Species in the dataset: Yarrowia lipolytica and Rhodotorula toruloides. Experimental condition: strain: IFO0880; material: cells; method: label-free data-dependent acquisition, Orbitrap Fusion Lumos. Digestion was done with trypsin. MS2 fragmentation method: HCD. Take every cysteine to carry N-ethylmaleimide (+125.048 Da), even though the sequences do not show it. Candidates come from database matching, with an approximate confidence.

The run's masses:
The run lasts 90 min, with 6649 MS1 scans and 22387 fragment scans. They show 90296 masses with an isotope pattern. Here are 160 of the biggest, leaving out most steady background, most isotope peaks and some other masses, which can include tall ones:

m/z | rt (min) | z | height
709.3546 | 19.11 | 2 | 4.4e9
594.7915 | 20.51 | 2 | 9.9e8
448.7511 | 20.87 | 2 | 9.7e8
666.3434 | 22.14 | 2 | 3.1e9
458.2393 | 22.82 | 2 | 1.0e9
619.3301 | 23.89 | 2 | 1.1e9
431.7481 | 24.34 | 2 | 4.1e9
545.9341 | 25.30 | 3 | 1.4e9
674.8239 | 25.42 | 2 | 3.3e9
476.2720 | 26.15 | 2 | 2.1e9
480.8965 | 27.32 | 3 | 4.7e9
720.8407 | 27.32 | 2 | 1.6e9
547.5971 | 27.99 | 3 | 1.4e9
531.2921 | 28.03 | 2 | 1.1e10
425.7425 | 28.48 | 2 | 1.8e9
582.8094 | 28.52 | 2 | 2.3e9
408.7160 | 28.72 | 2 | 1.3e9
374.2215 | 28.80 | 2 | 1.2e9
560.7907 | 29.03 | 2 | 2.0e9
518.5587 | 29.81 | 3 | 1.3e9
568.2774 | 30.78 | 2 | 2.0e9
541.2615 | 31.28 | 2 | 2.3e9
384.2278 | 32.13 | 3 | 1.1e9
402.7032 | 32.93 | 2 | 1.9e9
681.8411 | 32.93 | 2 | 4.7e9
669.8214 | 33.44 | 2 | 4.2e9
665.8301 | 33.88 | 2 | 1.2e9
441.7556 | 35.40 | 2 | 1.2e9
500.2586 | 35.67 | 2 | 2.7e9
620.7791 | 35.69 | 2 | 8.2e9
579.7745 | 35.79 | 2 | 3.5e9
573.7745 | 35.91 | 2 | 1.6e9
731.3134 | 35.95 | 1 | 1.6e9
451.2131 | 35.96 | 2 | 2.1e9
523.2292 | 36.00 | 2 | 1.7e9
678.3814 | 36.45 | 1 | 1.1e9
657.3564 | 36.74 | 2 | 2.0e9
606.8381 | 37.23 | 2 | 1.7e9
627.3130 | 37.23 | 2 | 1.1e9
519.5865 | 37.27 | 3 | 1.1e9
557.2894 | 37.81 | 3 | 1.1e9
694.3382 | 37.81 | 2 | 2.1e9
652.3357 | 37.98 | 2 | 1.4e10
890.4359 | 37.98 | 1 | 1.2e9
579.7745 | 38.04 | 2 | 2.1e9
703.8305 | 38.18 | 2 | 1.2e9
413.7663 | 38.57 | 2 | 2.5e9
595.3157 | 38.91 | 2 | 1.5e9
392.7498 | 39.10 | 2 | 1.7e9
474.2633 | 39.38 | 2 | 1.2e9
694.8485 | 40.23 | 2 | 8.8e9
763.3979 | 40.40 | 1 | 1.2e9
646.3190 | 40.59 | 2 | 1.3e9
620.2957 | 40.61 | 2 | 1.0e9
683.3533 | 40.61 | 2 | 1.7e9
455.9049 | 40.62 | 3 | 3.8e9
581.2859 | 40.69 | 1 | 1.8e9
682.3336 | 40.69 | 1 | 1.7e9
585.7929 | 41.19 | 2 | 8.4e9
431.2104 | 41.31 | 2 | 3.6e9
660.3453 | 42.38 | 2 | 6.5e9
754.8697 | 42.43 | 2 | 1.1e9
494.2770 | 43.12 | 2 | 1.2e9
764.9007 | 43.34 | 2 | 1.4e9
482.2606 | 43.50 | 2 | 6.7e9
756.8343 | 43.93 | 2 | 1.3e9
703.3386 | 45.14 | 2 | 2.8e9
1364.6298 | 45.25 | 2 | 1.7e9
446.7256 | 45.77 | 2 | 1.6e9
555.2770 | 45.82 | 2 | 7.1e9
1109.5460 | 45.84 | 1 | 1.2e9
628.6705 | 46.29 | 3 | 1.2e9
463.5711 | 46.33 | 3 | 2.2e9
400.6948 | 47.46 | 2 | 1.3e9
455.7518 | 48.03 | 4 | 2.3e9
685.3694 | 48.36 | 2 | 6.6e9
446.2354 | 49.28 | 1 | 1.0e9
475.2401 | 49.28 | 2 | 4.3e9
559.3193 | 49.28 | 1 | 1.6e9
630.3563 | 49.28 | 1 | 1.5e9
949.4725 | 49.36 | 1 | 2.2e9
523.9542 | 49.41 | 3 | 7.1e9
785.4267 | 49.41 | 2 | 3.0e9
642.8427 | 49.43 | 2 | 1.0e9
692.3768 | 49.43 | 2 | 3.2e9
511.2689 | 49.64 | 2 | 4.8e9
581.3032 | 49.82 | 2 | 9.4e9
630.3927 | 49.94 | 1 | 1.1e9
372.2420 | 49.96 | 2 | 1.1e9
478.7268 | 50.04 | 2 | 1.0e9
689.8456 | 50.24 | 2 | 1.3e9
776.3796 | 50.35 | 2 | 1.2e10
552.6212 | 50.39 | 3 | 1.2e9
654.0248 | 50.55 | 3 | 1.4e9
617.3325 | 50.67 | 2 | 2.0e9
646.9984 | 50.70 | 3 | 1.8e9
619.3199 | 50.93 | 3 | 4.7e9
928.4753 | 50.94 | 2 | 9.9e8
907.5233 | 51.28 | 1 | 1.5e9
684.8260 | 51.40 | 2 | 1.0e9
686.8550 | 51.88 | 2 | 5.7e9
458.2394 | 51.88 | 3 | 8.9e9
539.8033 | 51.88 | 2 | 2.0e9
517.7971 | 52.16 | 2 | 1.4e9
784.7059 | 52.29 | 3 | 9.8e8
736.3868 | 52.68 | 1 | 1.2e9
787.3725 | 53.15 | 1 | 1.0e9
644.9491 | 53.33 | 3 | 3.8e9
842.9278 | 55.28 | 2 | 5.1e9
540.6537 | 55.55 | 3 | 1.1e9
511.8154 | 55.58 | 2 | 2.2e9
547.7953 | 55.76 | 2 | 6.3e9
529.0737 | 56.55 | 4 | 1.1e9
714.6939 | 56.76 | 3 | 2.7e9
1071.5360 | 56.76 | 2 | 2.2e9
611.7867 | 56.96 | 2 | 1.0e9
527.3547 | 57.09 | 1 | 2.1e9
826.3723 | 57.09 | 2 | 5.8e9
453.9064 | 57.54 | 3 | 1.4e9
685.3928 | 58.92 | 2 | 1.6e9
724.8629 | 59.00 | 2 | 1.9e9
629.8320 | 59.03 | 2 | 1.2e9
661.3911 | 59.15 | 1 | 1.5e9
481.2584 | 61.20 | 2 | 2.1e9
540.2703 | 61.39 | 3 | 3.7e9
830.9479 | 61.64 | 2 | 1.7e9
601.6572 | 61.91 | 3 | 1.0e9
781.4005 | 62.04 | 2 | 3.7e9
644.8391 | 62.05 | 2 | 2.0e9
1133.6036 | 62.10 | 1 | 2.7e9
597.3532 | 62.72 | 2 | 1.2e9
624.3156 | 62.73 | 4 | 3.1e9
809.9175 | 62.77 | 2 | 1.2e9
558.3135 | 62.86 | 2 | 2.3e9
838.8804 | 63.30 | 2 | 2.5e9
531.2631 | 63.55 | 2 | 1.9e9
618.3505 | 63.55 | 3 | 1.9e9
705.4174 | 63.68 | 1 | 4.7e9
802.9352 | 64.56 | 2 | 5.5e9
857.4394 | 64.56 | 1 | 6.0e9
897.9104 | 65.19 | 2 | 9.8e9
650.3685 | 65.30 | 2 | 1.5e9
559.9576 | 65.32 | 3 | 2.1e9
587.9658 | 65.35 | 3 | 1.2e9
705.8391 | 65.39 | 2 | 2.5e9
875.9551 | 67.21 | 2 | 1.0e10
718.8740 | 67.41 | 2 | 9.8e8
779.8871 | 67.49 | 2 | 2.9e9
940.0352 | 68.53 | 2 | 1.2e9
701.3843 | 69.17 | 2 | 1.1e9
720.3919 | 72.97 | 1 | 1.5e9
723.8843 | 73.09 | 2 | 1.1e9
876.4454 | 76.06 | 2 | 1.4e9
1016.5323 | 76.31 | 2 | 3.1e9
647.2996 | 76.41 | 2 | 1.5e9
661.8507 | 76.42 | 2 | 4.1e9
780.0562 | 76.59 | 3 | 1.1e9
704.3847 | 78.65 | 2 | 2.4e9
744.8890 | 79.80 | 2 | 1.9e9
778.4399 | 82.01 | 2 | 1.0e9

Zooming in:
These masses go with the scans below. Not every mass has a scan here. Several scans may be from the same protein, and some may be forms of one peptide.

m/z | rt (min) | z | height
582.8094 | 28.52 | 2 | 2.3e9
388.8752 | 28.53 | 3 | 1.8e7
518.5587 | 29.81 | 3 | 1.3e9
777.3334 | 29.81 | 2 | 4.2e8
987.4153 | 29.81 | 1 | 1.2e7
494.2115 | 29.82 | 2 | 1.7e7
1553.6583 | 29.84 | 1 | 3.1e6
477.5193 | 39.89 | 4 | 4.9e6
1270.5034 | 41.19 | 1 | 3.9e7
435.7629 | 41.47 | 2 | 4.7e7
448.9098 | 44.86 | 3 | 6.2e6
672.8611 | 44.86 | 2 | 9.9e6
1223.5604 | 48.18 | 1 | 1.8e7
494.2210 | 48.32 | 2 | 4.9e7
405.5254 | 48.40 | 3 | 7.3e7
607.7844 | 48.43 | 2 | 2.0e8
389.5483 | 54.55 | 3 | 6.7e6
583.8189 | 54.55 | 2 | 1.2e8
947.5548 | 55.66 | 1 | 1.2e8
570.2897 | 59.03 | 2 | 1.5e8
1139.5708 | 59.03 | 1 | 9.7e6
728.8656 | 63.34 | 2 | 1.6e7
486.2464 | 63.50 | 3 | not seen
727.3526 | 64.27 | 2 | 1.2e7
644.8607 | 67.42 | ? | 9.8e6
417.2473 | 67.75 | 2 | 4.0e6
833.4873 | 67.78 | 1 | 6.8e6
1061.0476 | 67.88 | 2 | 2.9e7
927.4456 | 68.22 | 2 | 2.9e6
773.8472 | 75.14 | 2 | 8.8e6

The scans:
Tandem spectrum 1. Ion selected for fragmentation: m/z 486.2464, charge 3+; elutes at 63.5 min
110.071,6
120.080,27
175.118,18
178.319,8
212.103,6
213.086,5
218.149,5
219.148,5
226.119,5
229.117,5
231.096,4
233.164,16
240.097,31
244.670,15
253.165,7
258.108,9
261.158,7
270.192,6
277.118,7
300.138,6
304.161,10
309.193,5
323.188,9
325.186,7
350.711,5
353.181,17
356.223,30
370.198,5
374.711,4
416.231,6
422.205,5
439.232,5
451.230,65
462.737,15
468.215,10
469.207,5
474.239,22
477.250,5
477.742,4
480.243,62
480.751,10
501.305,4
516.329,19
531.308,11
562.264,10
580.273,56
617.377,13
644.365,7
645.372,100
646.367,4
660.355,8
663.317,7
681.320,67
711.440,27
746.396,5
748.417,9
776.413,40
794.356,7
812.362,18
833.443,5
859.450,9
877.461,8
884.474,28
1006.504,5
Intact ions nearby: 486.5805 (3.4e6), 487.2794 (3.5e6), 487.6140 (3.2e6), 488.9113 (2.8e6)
Proposed peptide: LRVFEMTEFER, 0.99
Protein: Eukaryotic translation initiation factor 3 subunit B (PRT1, A0A0K3CEB3)
Annotated peaks:
m/z 120.08: imm(F)
m/z 175.12: y1
m/z 213.09: internal-TE-18
m/z 226.12: y3^2+
m/z 231.10: internal-TE
m/z 253.17: b2-17
m/z 270.19: b2
m/z 277.12: internal-FE
m/z 304.16: y2
m/z 323.19: b5^2+
m/z 439.23: b7^2+
m/z 451.23: y3
m/z 480.24: precursor-18^3+
m/z 516.33: b4
m/z 562.26: y4-18
m/z 580.27: y4
m/z 617.38: a5
m/z 645.37: b5
m/z 663.32: y5-18
m/z 681.32: y5
m/z 748.42: a6
m/z 776.41: b6
m/z 794.36: y6-18
m/z 812.36: y6
m/z 859.45: b7-18
m/z 877.46: b7
m/z 1006.50: b8

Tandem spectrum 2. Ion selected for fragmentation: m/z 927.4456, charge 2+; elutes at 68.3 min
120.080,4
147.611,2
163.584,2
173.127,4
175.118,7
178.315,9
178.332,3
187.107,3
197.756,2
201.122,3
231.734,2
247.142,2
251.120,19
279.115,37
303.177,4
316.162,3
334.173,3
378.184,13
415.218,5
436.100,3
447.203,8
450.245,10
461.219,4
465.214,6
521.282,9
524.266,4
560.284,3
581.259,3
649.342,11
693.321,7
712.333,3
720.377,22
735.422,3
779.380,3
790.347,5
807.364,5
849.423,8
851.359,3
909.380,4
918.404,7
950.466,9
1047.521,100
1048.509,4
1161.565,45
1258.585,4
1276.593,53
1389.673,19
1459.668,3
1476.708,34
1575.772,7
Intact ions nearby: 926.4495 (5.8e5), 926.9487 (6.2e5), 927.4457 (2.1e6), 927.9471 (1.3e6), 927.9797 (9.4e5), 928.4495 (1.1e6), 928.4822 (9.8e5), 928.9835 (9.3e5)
Proposed peptide: MFVSLDNPTEAQAFQR, 0.99
Protein: Eukaryotic translation initiation factor 3 subunit B (PRT1, A0A0K3CEB3)
Annotated peaks:
m/z 120.08: imm(F)
m/z 173.13: internal-SL-28
m/z 175.12: y1
m/z 187.11: internal-VS
m/z 201.12: internal-SL
m/z 247.14: internal-FV
m/z 251.12: a2
m/z 279.12: b2
m/z 303.18: y2
m/z 334.17: internal-FVS
m/z 378.18: b3
m/z 415.22: internal-VSLD
m/z 447.20: b4-18
m/z 450.25: y3
m/z 465.21: b4
m/z 521.28: y4
m/z 524.27: y9^2+
m/z 560.28: b5-18
m/z 649.34: y5
m/z 693.32: b6
m/z 720.38: y6
m/z 779.38: y14-18^2+
m/z 790.35: b7-17
m/z 807.36: b7
m/z 849.42: y7
m/z 950.47: y8
m/z 1047.52: y9
m/z 1161.57: y10
m/z 1258.59: y11-18
m/z 1276.59: y11
m/z 1389.67: y12
m/z 1459.67: y13-17
m/z 1476.71: y13
m/z 1575.77: y14

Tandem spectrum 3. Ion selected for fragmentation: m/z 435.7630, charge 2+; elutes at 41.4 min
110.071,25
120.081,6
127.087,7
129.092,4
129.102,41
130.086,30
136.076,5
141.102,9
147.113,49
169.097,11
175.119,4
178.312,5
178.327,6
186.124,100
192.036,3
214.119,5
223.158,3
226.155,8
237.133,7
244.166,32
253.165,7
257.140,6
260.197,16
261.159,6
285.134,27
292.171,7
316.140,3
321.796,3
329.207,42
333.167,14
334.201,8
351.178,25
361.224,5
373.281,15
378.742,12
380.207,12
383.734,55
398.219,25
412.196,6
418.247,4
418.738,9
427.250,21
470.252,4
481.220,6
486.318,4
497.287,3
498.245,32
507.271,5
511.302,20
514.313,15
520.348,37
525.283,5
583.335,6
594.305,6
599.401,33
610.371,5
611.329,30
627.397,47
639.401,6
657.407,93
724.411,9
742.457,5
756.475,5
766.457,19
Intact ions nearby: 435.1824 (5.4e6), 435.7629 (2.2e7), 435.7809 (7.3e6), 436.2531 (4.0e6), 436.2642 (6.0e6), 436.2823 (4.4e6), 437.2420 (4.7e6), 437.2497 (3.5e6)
Proposed peptide: NVHFILK, 0.99
Protein: Eukaryotic translation initiation factor 3 subunit B (PRT1, A0A0K3CEB3)
Annotated peaks:
m/z 110.07: imm(H)
m/z 120.08: imm(F)
m/z 129.10: y1-18
m/z 130.09: y1-17
m/z 147.11: y1
m/z 186.12: a2
m/z 214.12: b2
m/z 237.13: internal-VH
m/z 257.14: internal-HF-28
m/z 260.20: y2
m/z 261.16: internal-FI
m/z 285.13: internal-HF
m/z 329.21: y5^2+
m/z 333.17: b3-18
m/z 351.18: b3
m/z 373.28: y3
m/z 378.74: y6^2+
m/z 398.22: internal-HFI
m/z 427.25: precursor-17^2+
m/z 470.25: a4
m/z 481.22: b4-17
m/z 497.29: internal-VHFI
m/z 498.25: b4
m/z 511.30: internal-HFIL
m/z 520.35: y4
m/z 583.34: a5
m/z 594.31: b5-17
m/z 611.33: b5
m/z 657.41: y5
m/z 724.41: b6
m/z 756.48: y6

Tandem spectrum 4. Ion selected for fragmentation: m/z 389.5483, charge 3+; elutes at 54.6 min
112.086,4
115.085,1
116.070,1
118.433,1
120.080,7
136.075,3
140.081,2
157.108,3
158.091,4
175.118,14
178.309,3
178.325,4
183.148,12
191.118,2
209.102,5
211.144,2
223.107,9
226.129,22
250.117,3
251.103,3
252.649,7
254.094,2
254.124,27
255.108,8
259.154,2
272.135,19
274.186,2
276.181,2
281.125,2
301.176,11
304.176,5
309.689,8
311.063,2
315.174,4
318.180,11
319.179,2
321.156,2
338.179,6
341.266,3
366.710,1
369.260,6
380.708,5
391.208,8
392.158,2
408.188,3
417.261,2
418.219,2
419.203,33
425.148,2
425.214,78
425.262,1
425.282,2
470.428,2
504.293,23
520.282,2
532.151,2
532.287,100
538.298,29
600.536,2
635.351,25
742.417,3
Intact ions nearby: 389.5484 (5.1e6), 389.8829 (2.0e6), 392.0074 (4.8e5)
Proposed peptide: DRFLPISYR, 0.99
Protein: Eukaryotic translation initiation factor 3 subunit B (PRT1, A0A0K3CEB3)
Annotated peaks:
m/z 112.09: imm(R-17)
m/z 120.08: imm(F)
m/z 136.08: imm(Y)
m/z 157.11: y1-18
m/z 158.09: y1-17
m/z 175.12: y1
m/z 183.15: internal-LP-28
m/z 211.14: internal-LP
m/z 223.11: internal-SY-28
m/z 251.10: internal-SY
m/z 254.12: b2-18
m/z 255.11: b2-17
m/z 272.14: b2
m/z 276.18: internal-RF-28
m/z 304.18: internal-RF
m/z 315.17: b5^2+
m/z 318.18: y5^2+
m/z 321.16: y2-17
m/z 338.18: y2
m/z 391.21: a3
m/z 408.19: y3-17
m/z 417.26: internal-RFL
m/z 419.20: b3
m/z 425.21: y3
m/z 504.29: a4
m/z 532.29: b4
m/z 538.30: y4
m/z 635.35: y5
m/z 742.42: b6

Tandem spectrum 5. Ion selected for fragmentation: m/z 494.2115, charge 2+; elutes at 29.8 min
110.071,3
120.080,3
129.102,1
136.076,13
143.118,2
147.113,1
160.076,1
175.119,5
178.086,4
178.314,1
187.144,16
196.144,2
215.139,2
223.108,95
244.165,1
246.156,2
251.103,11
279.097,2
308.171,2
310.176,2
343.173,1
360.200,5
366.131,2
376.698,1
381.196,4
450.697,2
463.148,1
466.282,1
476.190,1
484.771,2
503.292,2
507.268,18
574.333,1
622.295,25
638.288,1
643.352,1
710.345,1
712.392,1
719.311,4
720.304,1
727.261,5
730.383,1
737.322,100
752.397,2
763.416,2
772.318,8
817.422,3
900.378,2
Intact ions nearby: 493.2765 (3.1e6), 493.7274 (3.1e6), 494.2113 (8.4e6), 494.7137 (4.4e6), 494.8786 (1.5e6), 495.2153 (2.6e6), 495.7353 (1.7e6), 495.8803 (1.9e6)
Proposed peptide: SYDDFNAR, 0.99
Protein: Cytochrome c oxidase subunit 6, mitochondrial (RHTO0S_19e02300g, A0A061BFE8)
Annotated peaks:
m/z 120.08: imm(F)
m/z 136.08: imm(Y)
m/z 175.12: y1
m/z 223.11: a2
m/z 246.16: y2
m/z 251.10: b2
m/z 279.10: internal-YD
m/z 343.17: y3-17
m/z 360.20: y3
m/z 366.13: b3
m/z 450.70: y7^2+
m/z 463.15: b4-18
m/z 507.27: y4
m/z 622.30: y5
m/z 719.31: y6-18
m/z 737.32: y6
m/z 900.38: y7

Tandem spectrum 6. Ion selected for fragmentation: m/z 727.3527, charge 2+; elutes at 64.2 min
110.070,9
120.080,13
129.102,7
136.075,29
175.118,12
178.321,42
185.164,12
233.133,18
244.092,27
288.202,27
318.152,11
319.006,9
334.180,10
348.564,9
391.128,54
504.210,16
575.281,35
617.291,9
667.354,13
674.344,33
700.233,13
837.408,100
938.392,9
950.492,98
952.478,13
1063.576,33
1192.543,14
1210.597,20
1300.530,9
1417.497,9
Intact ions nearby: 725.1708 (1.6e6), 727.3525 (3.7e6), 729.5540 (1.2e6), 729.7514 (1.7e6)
Proposed peptide: DQM[+15.9949]ILYVGDDLR, 0.99
Protein: Eukaryotic translation initiation factor 3 subunit B (PRT1, A0A0K3CEB3)
Annotated peaks:
m/z 136.08: imm(Y)
m/z 175.12: y1
m/z 244.09: b2
m/z 288.20: y2
m/z 391.13: b3
m/z 504.21: b4
m/z 575.28: y5
m/z 617.29: b5
m/z 674.34: y6
m/z 837.41: y7
m/z 950.49: y8
m/z 1063.58: y9

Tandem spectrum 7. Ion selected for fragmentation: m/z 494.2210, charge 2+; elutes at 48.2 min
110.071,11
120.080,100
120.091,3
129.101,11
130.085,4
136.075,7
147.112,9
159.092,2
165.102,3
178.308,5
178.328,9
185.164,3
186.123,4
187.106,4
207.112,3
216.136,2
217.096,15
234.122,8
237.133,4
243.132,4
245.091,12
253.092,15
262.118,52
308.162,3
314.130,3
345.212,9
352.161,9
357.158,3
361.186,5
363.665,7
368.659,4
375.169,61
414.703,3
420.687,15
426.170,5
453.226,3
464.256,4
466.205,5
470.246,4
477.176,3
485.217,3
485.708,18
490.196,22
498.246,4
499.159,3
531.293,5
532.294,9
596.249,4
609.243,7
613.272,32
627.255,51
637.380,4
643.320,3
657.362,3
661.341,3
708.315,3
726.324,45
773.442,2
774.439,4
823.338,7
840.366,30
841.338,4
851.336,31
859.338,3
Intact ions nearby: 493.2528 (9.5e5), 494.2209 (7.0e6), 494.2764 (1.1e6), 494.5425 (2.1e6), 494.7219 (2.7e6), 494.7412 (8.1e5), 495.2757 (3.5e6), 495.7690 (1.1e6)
Proposed peptide: FNVHDCK, 0.99
Protein: Eukaryotic translation initiation factor 3 subunit B (PRT1, A0A0K3CEB3)
Annotated peaks:
m/z 110.07: imm(H)
m/z 120.08: imm(F)
m/z 129.10: y1-18
m/z 130.09: y1-17
m/z 147.11: y1
m/z 234.12: a2
m/z 237.13: internal-VH
m/z 245.09: b2-17
m/z 253.09: internal-HD
m/z 262.12: b2
m/z 314.13: y4^2+
m/z 352.16: internal-VHD
m/z 357.16: y2-18
m/z 361.19: b3
m/z 363.67: y5^2+
m/z 375.17: y2
m/z 420.69: y6^2+
m/z 466.21: internal-NVHD
m/z 485.22: precursor-18^2+
m/z 485.71: precursor-17^2+
m/z 490.20: y3
m/z 498.25: b4
m/z 596.25: b5-17
m/z 609.24: y4-18
m/z 613.27: b5
m/z 627.26: y4
m/z 708.32: y5-18
m/z 726.32: y5
m/z 823.34: y6-17
m/z 840.37: y6

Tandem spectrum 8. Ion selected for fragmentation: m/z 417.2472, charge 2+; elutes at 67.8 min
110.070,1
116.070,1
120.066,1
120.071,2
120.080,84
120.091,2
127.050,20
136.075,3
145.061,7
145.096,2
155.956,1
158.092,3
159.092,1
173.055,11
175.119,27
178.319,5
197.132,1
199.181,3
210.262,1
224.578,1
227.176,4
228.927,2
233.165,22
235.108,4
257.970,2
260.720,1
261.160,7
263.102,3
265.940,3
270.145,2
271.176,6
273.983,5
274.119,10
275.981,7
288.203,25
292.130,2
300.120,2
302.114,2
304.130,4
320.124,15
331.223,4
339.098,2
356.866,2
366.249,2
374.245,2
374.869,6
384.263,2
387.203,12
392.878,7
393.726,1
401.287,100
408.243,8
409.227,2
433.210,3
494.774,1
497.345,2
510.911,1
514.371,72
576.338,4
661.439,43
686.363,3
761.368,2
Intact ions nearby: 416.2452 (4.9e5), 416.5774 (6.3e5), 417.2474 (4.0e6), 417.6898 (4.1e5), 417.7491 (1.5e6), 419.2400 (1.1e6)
Proposed peptide: GDFLLLR, 0.98
Protein: Eukaryotic translation initiation factor 3 subunit B (PRT1, A0A0K3CEB3)
Annotated peaks:
m/z 120.08: imm(F)
m/z 145.06: a2
m/z 158.09: y1-17
m/z 173.06: b2
m/z 175.12: y1
m/z 199.18: internal-LL-28
m/z 227.18: internal-LL
m/z 233.17: internal-FL-28
m/z 235.11: internal-DF-28
m/z 261.16: internal-FL
m/z 263.10: internal-DF
m/z 271.18: y2-17
m/z 288.20: y2
m/z 292.13: a3
m/z 302.11: b3-18
m/z 320.12: b3
m/z 331.22: y5^2+
m/z 374.25: internal-FLL
m/z 384.26: y3-17
m/z 401.29: y3
m/z 408.24: precursor-18^2+
m/z 433.21: b4
m/z 497.35: y4-17
m/z 514.37: y4
m/z 661.44: y5

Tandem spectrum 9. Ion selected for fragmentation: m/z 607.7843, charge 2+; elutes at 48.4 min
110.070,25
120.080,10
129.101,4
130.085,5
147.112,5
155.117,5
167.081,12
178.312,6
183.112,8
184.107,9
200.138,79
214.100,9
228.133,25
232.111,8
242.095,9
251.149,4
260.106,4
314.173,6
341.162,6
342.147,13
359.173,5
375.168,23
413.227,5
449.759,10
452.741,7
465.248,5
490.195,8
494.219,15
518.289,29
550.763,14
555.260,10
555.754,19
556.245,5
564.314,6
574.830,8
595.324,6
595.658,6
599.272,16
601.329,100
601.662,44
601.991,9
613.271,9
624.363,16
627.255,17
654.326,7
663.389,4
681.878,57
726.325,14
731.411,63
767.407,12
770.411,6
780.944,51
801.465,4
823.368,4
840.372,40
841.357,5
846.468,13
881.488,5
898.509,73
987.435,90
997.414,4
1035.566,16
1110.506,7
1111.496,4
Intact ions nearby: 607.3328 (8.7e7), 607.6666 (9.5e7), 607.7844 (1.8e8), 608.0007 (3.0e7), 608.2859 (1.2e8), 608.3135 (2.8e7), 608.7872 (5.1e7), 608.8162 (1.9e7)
Compared with scan 7, this peptide measures about 227.13 Da heavier. Shared peaks include scan 7's y1, y2, y3, y4, y5 and y6.
Proposed peptide: NLFNVHDCK, 0.99
Protein: Eukaryotic translation initiation factor 3 subunit B (PRT1, A0A0K3CEB3)
Annotated peaks:
m/z 110.07: imm(H)
m/z 120.08: imm(F)
m/z 129.10: y1-18
m/z 130.09: y1-17
m/z 147.11: y1
m/z 200.14: a2
m/z 228.13: b2
m/z 375.17: y2
m/z 490.20: y3
m/z 494.22: y7^2+
m/z 550.76: y8^2+
m/z 599.27: precursor-17^2+
m/z 627.26: y4
m/z 726.33: y5
m/z 823.37: b7-17
m/z 840.37: y6
m/z 987.44: y7

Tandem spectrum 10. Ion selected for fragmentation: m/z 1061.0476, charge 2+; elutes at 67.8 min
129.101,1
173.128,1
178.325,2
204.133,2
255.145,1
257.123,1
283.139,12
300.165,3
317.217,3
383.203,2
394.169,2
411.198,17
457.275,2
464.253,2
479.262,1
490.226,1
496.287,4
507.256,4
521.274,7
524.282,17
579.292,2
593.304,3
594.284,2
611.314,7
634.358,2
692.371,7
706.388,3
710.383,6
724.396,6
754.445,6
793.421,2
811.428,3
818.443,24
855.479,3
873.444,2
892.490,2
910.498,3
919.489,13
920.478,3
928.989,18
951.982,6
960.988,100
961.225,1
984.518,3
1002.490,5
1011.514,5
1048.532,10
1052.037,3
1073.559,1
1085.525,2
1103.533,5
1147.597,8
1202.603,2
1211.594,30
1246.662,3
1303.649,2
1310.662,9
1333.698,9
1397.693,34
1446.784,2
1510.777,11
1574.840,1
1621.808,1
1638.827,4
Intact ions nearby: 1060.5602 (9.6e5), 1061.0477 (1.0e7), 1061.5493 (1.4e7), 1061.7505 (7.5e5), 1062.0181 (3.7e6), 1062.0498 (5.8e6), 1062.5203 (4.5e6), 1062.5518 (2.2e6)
Proposed peptide: VTPGQQISVYETPSLGM[+15.9949]LGK, 0.99
Protein: Eukaryotic translation initiation factor 3 subunit B (PRT1, A0A0K3CEB3)
Annotated peaks:
m/z 129.10: y1-18
m/z 173.13: a2
m/z 204.13: y2
m/z 257.12: internal-QQ
m/z 283.14: internal-PGQ
m/z 317.22: y3
m/z 411.20: internal-PGQQ
m/z 457.28: y5-64
m/z 464.25: y4
m/z 521.27: y5
m/z 524.28: internal-PGQQI
m/z 593.30: b6-18
m/z 594.28: b6-17
m/z 611.31: b6
m/z 634.36: y6
m/z 706.39: b7-18
m/z 724.40: b7
m/z 754.45: y8-64
m/z 793.42: b8-18
m/z 811.43: b8
m/z 818.44: y8
m/z 892.49: b9-18
m/z 910.50: b9
m/z 919.49: y9
m/z 928.99: y18-64^2+
m/z 951.98: y18-18^2+
m/z 960.99: y18^2+
m/z 1011.51: y19^2+
m/z 1048.53: y10
m/z 1052.04: precursor-18^2+
m/z 1073.56: b10
m/z 1147.60: y11-64
m/z 1202.60: b11
m/z 1211.59: y11
m/z 1246.66: y12-64
m/z 1303.65: b12
m/z 1310.66: y12
m/z 1333.70: y13-64
m/z 1397.69: y13
m/z 1446.78: y14-64
m/z 1510.78: y14
m/z 1574.84: y15-64
m/z 1621.81: y15-17
m/z 1638.83: y15

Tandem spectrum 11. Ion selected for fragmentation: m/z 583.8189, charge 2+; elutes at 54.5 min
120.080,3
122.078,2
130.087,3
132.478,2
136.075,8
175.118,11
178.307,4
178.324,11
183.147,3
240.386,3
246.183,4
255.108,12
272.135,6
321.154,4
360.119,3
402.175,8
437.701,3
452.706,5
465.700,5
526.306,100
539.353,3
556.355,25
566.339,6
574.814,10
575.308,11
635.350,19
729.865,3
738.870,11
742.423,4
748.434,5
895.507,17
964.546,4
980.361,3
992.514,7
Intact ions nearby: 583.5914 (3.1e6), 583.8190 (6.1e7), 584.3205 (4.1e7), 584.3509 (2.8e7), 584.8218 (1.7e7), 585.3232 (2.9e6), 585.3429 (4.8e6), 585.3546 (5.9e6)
The same neutral mass as scan 4, at another charge and at about the same time. The peaks in common include that scan's b2, b6, y1 and y5.
Proposed peptide: DRFLPISYR, 0.99
Protein: Eukaryotic translation initiation factor 3 subunit B (PRT1, A0A0K3CEB3)
Annotated peaks:
m/z 120.08: imm(F)
m/z 136.08: imm(Y)
m/z 175.12: y1
m/z 255.11: b2-17
m/z 272.14: b2
m/z 321.15: y2-17
m/z 402.18: b3-17
m/z 526.31: y8^2+
m/z 574.81: precursor-18^2+
m/z 575.31: precursor-17^2+
m/z 635.35: y5
m/z 742.42: b6
m/z 748.43: y6
m/z 895.51: y7
m/z 992.51: b8

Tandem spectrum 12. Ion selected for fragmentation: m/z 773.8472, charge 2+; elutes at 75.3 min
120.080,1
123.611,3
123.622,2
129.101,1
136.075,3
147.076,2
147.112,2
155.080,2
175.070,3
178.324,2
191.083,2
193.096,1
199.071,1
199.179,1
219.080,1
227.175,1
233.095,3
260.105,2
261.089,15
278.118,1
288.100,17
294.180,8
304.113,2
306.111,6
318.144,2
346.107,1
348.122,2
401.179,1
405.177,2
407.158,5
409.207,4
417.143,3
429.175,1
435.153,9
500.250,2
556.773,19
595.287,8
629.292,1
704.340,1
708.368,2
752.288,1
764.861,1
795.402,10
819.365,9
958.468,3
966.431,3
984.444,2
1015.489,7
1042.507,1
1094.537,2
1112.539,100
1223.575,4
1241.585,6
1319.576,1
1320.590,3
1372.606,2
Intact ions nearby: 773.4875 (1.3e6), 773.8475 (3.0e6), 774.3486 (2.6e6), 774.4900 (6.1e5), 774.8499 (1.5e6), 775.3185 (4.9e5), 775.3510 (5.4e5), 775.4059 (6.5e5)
Proposed peptide: SSMEPGYSIWDFK, 0.99
Protein: Eukaryotic translation initiation factor 3 subunit B (PRT1, A0A0K3CEB3)
Annotated peaks:
m/z 120.08: imm(F)
m/z 129.10: y1-18
m/z 136.08: imm(Y)
m/z 147.08: a2
m/z 147.11: y1
m/z 155.08: internal-PG
m/z 175.07: b2
m/z 191.08: internal-SM-28
m/z 219.08: internal-SM
m/z 233.10: internal-ME-28
m/z 261.09: internal-ME
m/z 278.12: a3
m/z 288.10: b3-18
m/z 294.18: y2
m/z 306.11: b3
m/z 318.14: internal-PGY
m/z 348.12: internal-SME
m/z 405.18: internal-PGYS
m/z 407.16: a4
m/z 409.21: y3
m/z 417.14: b4-18
m/z 435.15: b4
m/z 556.77: y9^2+
m/z 595.29: y4
m/z 704.34: internal-PGYSIW
m/z 708.37: y5
m/z 752.29: b7
m/z 795.40: y6
m/z 958.47: y7
m/z 1015.49: y8
m/z 1094.54: y9-18
m/z 1112.54: y9
m/z 1223.58: y10-18
m/z 1241.59: y10
m/z 1372.61: y11

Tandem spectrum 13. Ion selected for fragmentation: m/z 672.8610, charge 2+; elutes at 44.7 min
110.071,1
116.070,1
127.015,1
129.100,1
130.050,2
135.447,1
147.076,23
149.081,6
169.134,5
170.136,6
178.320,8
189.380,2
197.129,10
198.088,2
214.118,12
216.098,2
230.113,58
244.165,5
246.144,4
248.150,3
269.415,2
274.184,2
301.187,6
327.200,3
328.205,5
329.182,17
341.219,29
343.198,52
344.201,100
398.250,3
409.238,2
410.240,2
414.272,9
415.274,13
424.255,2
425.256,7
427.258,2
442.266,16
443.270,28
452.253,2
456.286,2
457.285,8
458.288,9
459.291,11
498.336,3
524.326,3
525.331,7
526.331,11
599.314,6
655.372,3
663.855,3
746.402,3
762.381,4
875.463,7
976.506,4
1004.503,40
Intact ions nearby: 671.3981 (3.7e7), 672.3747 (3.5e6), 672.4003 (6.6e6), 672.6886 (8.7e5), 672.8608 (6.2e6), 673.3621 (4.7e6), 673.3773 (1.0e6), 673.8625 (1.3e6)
Proposed peptide: VRDIDYLEPPK, 0.99
Protein: Eukaryotic translation initiation factor 3 subunit B (PRT1, A0A0K3CEB3)
Annotated peaks:
m/z 129.10: y1-18
m/z 244.17: y2
m/z 341.22: y3
m/z 452.25: y4-18
m/z 599.31: b5
m/z 663.86: precursor-18^2+
m/z 746.40: y6
m/z 762.38: b6
m/z 875.46: b7
m/z 976.51: a8
m/z 1004.50: b8

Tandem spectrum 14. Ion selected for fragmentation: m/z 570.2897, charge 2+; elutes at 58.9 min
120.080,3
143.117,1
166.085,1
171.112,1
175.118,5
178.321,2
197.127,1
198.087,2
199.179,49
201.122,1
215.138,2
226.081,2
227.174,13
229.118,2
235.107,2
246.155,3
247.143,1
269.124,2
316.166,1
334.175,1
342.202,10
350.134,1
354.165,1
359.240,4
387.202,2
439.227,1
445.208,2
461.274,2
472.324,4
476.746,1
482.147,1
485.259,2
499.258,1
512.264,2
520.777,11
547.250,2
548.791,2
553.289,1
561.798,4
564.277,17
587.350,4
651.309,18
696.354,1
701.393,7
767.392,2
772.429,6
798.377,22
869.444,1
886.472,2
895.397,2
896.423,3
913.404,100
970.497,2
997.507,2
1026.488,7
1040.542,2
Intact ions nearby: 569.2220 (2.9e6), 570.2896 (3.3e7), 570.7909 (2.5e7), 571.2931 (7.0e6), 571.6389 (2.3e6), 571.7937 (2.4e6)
Proposed peptide: LIDFSPYER, 0.99
Protein: Eukaryotic translation initiation factor 3 subunit B (PRT1, A0A0K3CEB3)
Annotated peaks:
m/z 120.08: imm(F)
m/z 175.12: y1
m/z 199.18: a2
m/z 201.12: internal-ID-28
m/z 227.17: b2
m/z 229.12: internal-ID
m/z 235.11: internal-FS
m/z 342.20: b3
m/z 350.13: internal-DFS
m/z 547.25: y4-17
m/z 564.28: y4
m/z 651.31: y5
m/z 798.38: y6
m/z 895.40: y7-18
m/z 913.40: y7
m/z 1026.49: y8

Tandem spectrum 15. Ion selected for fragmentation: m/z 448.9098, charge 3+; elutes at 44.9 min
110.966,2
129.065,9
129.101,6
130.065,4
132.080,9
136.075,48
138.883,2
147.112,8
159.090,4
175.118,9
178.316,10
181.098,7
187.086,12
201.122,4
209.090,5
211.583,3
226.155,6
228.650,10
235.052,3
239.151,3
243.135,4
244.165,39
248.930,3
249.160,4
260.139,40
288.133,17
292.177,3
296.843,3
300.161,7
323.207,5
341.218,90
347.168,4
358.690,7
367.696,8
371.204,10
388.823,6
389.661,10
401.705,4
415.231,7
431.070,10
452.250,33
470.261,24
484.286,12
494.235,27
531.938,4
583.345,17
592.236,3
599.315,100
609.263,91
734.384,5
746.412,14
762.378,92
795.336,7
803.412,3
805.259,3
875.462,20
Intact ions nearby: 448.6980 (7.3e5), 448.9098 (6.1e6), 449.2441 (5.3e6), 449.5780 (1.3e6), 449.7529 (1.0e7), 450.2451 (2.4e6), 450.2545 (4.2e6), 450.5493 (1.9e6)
Same neutral mass as scan 13, in a different charge state and at about the same time. Recurring here: scan 13's b5, b6, b7, y2, y3 and y6.
Proposed peptide: VRDIDYLEPPK, 0.99
Protein: Eukaryotic translation initiation factor 3 subunit B (PRT1, A0A0K3CEB3)
Annotated peaks:
m/z 129.10: y1-18
m/z 136.08: imm(Y)
m/z 147.11: y1
m/z 226.16: y2-18
m/z 239.15: b2-17
m/z 243.14: internal-LE
m/z 244.17: y2
m/z 292.18: y5^2+
m/z 300.16: b5^2+
m/z 323.21: y3-18
m/z 341.22: y3
m/z 371.20: b3
m/z 452.25: y4-18
m/z 470.26: y4
m/z 484.29: b4
m/z 583.35: y5
m/z 599.32: b5
m/z 734.38: a6
m/z 746.41: y6
m/z 762.38: b6
m/z 875.46: b7

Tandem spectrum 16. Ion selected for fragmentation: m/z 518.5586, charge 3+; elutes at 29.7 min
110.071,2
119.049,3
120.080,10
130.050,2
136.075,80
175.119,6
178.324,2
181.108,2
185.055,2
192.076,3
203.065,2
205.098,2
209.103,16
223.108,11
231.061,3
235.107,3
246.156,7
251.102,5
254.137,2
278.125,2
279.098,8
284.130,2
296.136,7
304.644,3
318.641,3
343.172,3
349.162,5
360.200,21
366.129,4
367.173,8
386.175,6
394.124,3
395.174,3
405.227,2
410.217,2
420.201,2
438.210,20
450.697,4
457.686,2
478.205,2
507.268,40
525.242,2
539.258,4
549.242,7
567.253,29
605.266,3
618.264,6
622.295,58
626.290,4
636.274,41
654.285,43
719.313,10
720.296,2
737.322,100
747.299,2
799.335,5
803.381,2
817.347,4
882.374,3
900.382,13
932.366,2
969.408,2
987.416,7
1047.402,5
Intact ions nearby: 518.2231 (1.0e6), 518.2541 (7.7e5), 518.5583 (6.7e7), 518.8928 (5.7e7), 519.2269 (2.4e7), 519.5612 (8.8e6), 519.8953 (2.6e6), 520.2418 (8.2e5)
Compared with scan 5, this peptide measures about 566.25 Da heavier. The two peak together, so the shorter may have broken off the longer in the ion source. The peaks in common include that scan's y1, y2, y3, y4, y5, y6, y7 and y7^2+. Shifted by that mass: that scan's b2 to 817.35 (b8 here), b3 to 932.37 (b9 here).
Proposed peptide: AHSAAESYDDFNAR, 0.99
Protein: Cytochrome c oxidase subunit 6, mitochondrial (RHTO0S_19e02300g, A0A061BFE8)
Annotated peaks:
m/z 110.07: imm(H)
m/z 120.08: imm(F)
m/z 136.08: imm(Y)
m/z 175.12: y1
m/z 181.11: a2
m/z 203.07: internal-DD-28
m/z 209.10: b2
m/z 223.11: internal-SY-28
m/z 231.06: internal-DD
m/z 246.16: y2
m/z 251.10: internal-SY
m/z 254.14: y4^2+
m/z 278.13: b3-18
m/z 279.10: internal-YD
m/z 284.13: b6^2+
m/z 296.14: b3
m/z 318.64: b7-18^2+
m/z 343.17: y3-17
m/z 349.16: b4-18
m/z 360.20: y3
m/z 366.13: internal-SYD
m/z 367.17: b4
m/z 394.12: internal-YDD
m/z 410.22: a5
m/z 420.20: b5-18
m/z 438.21: b5
m/z 450.70: y7^2+
m/z 457.69: b9-18^2+
m/z 507.27: y4
m/z 539.26: a6
m/z 549.24: b6-18
m/z 567.25: b6
m/z 605.27: y5-17
m/z 622.30: y5
m/z 626.29: a7
m/z 636.27: b7-18
m/z 654.29: b7
m/z 719.31: y6-18
m/z 720.30: y6-17
m/z 737.32: y6
m/z 799.34: b8-18
m/z 817.35: b8
m/z 882.37: y7-18
m/z 900.38: y7
m/z 932.37: b9
m/z 969.41: y8-18
m/z 987.42: y8
m/z 1047.40: b10

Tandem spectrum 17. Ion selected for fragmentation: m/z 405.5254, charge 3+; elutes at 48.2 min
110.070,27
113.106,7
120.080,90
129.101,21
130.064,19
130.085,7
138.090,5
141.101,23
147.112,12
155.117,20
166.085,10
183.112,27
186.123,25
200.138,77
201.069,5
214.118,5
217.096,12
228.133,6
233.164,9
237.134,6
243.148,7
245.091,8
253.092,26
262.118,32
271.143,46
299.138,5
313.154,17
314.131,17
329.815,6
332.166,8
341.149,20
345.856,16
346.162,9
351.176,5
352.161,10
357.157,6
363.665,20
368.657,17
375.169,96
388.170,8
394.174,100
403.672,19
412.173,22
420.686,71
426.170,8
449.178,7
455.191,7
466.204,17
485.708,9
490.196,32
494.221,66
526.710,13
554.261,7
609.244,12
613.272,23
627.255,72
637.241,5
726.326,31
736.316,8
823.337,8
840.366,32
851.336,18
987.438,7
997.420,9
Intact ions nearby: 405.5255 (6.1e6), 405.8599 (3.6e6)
The same neutral mass as scan 9, at another charge and at about the same time. The peaks in common include scan 9's y1, y2, y3, y4, y5, y6, y7 and y7^2+.
Proposed peptide: NLFNVHDCK, 0.99
Protein: Eukaryotic translation initiation factor 3 subunit B (PRT1, A0A0K3CEB3)
Annotated peaks:
m/z 110.07: imm(H)
m/z 120.08: imm(F)
m/z 129.10: y1-18
m/z 130.09: y1-17
m/z 147.11: y1
m/z 186.12: internal-NV-28
m/z 200.14: a2
m/z 214.12: internal-NV
m/z 228.13: b2
m/z 237.13: internal-VH
m/z 253.09: internal-HD
m/z 262.12: internal-FN
m/z 314.13: y4^2+
m/z 329.82: y7^3+
m/z 351.18: internal-NVH
m/z 352.16: internal-VHD
m/z 357.16: y2-18
m/z 363.67: y5^2+
m/z 375.17: y2
m/z 412.17: y6-17^2+
m/z 420.69: y6^2+
m/z 466.20: internal-NVHD
m/z 485.71: y7-17^2+
m/z 490.20: y3
m/z 494.22: y7^2+
m/z 609.24: y4-18
m/z 627.26: y4
m/z 726.33: y5
m/z 823.34: y6-17
m/z 840.37: y6
m/z 987.44: y7

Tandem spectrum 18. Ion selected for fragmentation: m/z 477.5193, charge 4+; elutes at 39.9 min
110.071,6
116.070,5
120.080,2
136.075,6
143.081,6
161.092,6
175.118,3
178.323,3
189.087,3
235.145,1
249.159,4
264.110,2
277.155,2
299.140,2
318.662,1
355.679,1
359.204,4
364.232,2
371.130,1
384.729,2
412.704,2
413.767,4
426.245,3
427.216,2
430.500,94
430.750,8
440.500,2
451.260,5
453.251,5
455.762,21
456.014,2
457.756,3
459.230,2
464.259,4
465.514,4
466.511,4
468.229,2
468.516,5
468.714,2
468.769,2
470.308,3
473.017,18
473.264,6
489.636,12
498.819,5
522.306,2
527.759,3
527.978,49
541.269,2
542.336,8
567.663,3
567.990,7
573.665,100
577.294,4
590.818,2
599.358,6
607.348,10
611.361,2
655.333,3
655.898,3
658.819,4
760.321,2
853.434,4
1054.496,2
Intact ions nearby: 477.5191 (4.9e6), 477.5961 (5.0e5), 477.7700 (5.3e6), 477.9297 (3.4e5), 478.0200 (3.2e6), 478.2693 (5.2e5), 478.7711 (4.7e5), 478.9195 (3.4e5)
Proposed peptide: STHDRLNSGLVVLRPSR, 0.99
Protein: Eukaryotic translation initiation factor 3 subunit B (PRT1, A0A0K3CEB3)
Annotated peaks:
m/z 110.07: imm(H)
m/z 161.09: a2
m/z 175.12: y1
m/z 189.09: b2
m/z 299.14: b5^2+
m/z 355.68: b6^2+
m/z 359.20: y3
m/z 364.23: y6^2+
m/z 412.70: b7^2+
m/z 413.77: y7^2+
m/z 430.50: y15^4+
m/z 430.75: y15^4+ 13C
m/z 455.76: y16^4+
m/z 456.01: y16^4+ 13C
m/z 470.31: y8^2+
m/z 473.02: precursor-18^4+
m/z 473.26: precursor-17^4+
m/z 489.64: y13^3+
m/z 498.82: y9^2+
m/z 527.98: y14^3+
m/z 541.27: b10^2+
m/z 542.34: y10^2+
m/z 573.67: y15^3+
m/z 599.36: y11^2+
m/z 607.35: y16^3+
m/z 611.36: y5-17
m/z 655.90: y12^2+

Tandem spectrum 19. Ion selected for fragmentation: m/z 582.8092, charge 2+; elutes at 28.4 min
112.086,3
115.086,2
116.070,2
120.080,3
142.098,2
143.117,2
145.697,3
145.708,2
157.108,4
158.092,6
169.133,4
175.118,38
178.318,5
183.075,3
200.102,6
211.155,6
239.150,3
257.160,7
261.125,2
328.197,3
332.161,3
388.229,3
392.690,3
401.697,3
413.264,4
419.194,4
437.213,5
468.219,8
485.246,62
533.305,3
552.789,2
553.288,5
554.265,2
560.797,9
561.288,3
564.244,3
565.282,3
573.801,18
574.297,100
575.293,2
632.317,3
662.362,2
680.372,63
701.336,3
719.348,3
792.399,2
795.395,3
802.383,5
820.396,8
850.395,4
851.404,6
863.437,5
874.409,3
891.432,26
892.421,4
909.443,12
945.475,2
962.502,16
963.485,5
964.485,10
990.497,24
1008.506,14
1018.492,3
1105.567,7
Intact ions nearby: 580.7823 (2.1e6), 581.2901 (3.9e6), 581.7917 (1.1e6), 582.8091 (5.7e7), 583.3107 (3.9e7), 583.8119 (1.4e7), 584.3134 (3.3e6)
Proposed peptide: RVNDFSTAVR, 0.99
Protein: Cytochrome c oxidase subunit 6, mitochondrial (RHTO0S_19e02300g, A0A061BFE8)
Annotated peaks:
m/z 112.09: imm(R-17)
m/z 120.08: imm(F)
m/z 157.11: y1-18
m/z 158.09: y1-17
m/z 175.12: y1
m/z 239.15: b2-17
m/z 257.16: y2-17
m/z 328.20: y3-17
m/z 401.70: b7-18^2+
m/z 437.21: b8-18^2+
m/z 468.22: b4-17
m/z 485.25: b4
m/z 533.31: y5
m/z 573.80: precursor-18^2+
m/z 574.30: precursor-17^2+
m/z 632.32: b5
m/z 662.36: y6-18
m/z 680.37: y6
m/z 701.34: b6-18
m/z 719.35: b6
m/z 792.40: a7
m/z 795.40: y7
m/z 802.38: b7-18
m/z 820.40: b7
m/z 863.44: a8
m/z 874.41: b8-17
m/z 891.43: b8
m/z 892.42: y8-17
m/z 909.44: y8
m/z 962.50: a9
m/z 990.50: b9
m/z 1008.51: y9

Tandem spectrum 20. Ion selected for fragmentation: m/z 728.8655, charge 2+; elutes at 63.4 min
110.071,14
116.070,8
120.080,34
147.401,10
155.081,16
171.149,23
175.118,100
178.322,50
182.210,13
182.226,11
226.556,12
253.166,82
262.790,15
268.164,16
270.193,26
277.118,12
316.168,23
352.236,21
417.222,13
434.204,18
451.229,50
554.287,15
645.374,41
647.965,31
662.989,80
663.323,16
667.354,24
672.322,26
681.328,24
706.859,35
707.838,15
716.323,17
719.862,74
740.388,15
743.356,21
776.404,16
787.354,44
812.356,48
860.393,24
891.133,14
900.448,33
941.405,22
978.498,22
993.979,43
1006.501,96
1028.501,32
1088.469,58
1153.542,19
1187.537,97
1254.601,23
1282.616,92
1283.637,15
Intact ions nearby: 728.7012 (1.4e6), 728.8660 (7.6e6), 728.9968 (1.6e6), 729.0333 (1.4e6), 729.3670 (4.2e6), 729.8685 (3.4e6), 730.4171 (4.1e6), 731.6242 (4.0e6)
Same neutral mass as scan 1, in a different charge state and at about the same time. The peaks in common include that scan's b2, b5, b6, b8, y1, y3, y5 and y6.
Proposed peptide: LRVFEMTEFER, 0.99
Protein: Eukaryotic translation initiation factor 3 subunit B (PRT1, A0A0K3CEB3)
Annotated peaks:
m/z 120.08: imm(F)
m/z 175.12: y1
m/z 253.17: b2-17
m/z 270.19: b2
m/z 277.12: internal-FE
m/z 352.24: b3-17
m/z 434.20: y3-17
m/z 451.23: y3
m/z 645.37: b5
m/z 663.32: y5-18
m/z 672.32: y10^2+
m/z 681.33: y5
m/z 719.86: precursor-18^2+
m/z 776.40: b6
m/z 812.36: y6
m/z 941.41: y7
m/z 1006.50: b8
m/z 1088.47: y8
m/z 1187.54: y9
m/z 1282.62: b10

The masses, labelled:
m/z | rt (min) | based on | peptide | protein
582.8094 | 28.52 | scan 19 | RVNDFSTAVR | Cytochrome c oxidase subunit 6, mitochondrial (A0A061BFE8)
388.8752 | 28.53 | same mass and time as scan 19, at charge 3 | RVNDFSTAVR | Cytochrome c oxidase subunit 6, mitochondrial (A0A061BFE8)
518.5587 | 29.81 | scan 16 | AHSAAESYDDFNAR | Cytochrome c oxidase subunit 6, mitochondrial (A0A061BFE8)
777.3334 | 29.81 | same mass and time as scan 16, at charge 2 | AHSAAESYDDFNAR | Cytochrome c oxidase subunit 6, mitochondrial (A0A061BFE8)
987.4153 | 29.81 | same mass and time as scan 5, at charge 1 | SYDDFNAR | Cytochrome c oxidase subunit 6, mitochondrial (A0A061BFE8)
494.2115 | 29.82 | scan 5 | SYDDFNAR | Cytochrome c oxidase subunit 6, mitochondrial (A0A061BFE8)
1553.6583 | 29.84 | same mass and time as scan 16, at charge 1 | AHSAAESYDDFNAR | Cytochrome c oxidase subunit 6, mitochondrial (A0A061BFE8)
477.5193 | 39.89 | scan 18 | STHDRLNSGLVVLRPSR | PRT1
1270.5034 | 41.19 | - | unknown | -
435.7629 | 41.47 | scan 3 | NVHFILK | PRT1
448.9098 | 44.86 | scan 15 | VRDIDYLEPPK | PRT1
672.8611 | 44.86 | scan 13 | VRDIDYLEPPK | PRT1
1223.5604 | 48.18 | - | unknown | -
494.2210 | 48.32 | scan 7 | FNVHDCK | PRT1
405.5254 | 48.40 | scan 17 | NLFNVHDCK | PRT1
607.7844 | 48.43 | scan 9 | NLFNVHDCK | PRT1
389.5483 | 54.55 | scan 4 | DRFLPISYR | PRT1
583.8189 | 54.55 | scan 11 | DRFLPISYR | PRT1
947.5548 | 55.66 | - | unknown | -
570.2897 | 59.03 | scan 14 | LIDFSPYER | PRT1
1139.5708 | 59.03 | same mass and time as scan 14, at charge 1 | LIDFSPYER | PRT1
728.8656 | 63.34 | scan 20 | LRVFEMTEFER | PRT1
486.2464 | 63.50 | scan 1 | LRVFEMTEFER | PRT1
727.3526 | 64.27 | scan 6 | DQM[+15.9949]ILYVGDDLR | PRT1
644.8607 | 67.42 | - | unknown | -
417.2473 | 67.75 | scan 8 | GDFLLLR | PRT1
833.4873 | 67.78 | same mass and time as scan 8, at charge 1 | GDFLLLR | PRT1
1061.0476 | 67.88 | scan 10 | VTPGQQISVYETPSLGM[+15.9949]LGK | PRT1
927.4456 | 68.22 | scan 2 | MFVSLDNPTEAQAFQR | PRT1
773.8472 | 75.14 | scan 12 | SSMEPGYSIWDFK | PRT1

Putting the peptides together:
- Scans 1, 2, 3, 4, 6, 7, 8, 9, 10, 11, 12, 13, 14, 15, 17, 18 and 20: 13 peptides of Eukaryotic translation initiation factor 3 subunit B (PRT1, A0A0K3CEB3). These scans cover residues 83-98, 154-165, 227-235, 312-331, 403-411, 505-511, 605-617, 783-793, 813-823, 894-910, 943-951 and 973-979 of its 1033 residues.
- Scans 5, 16 and 19: 3 peptides of Cytochrome c oxidase subunit 6, mitochondrial (RHTO0S_19e02300g, A0A061BFE8). These scans cover residues 29-42 and 84-93 of its 134 residues.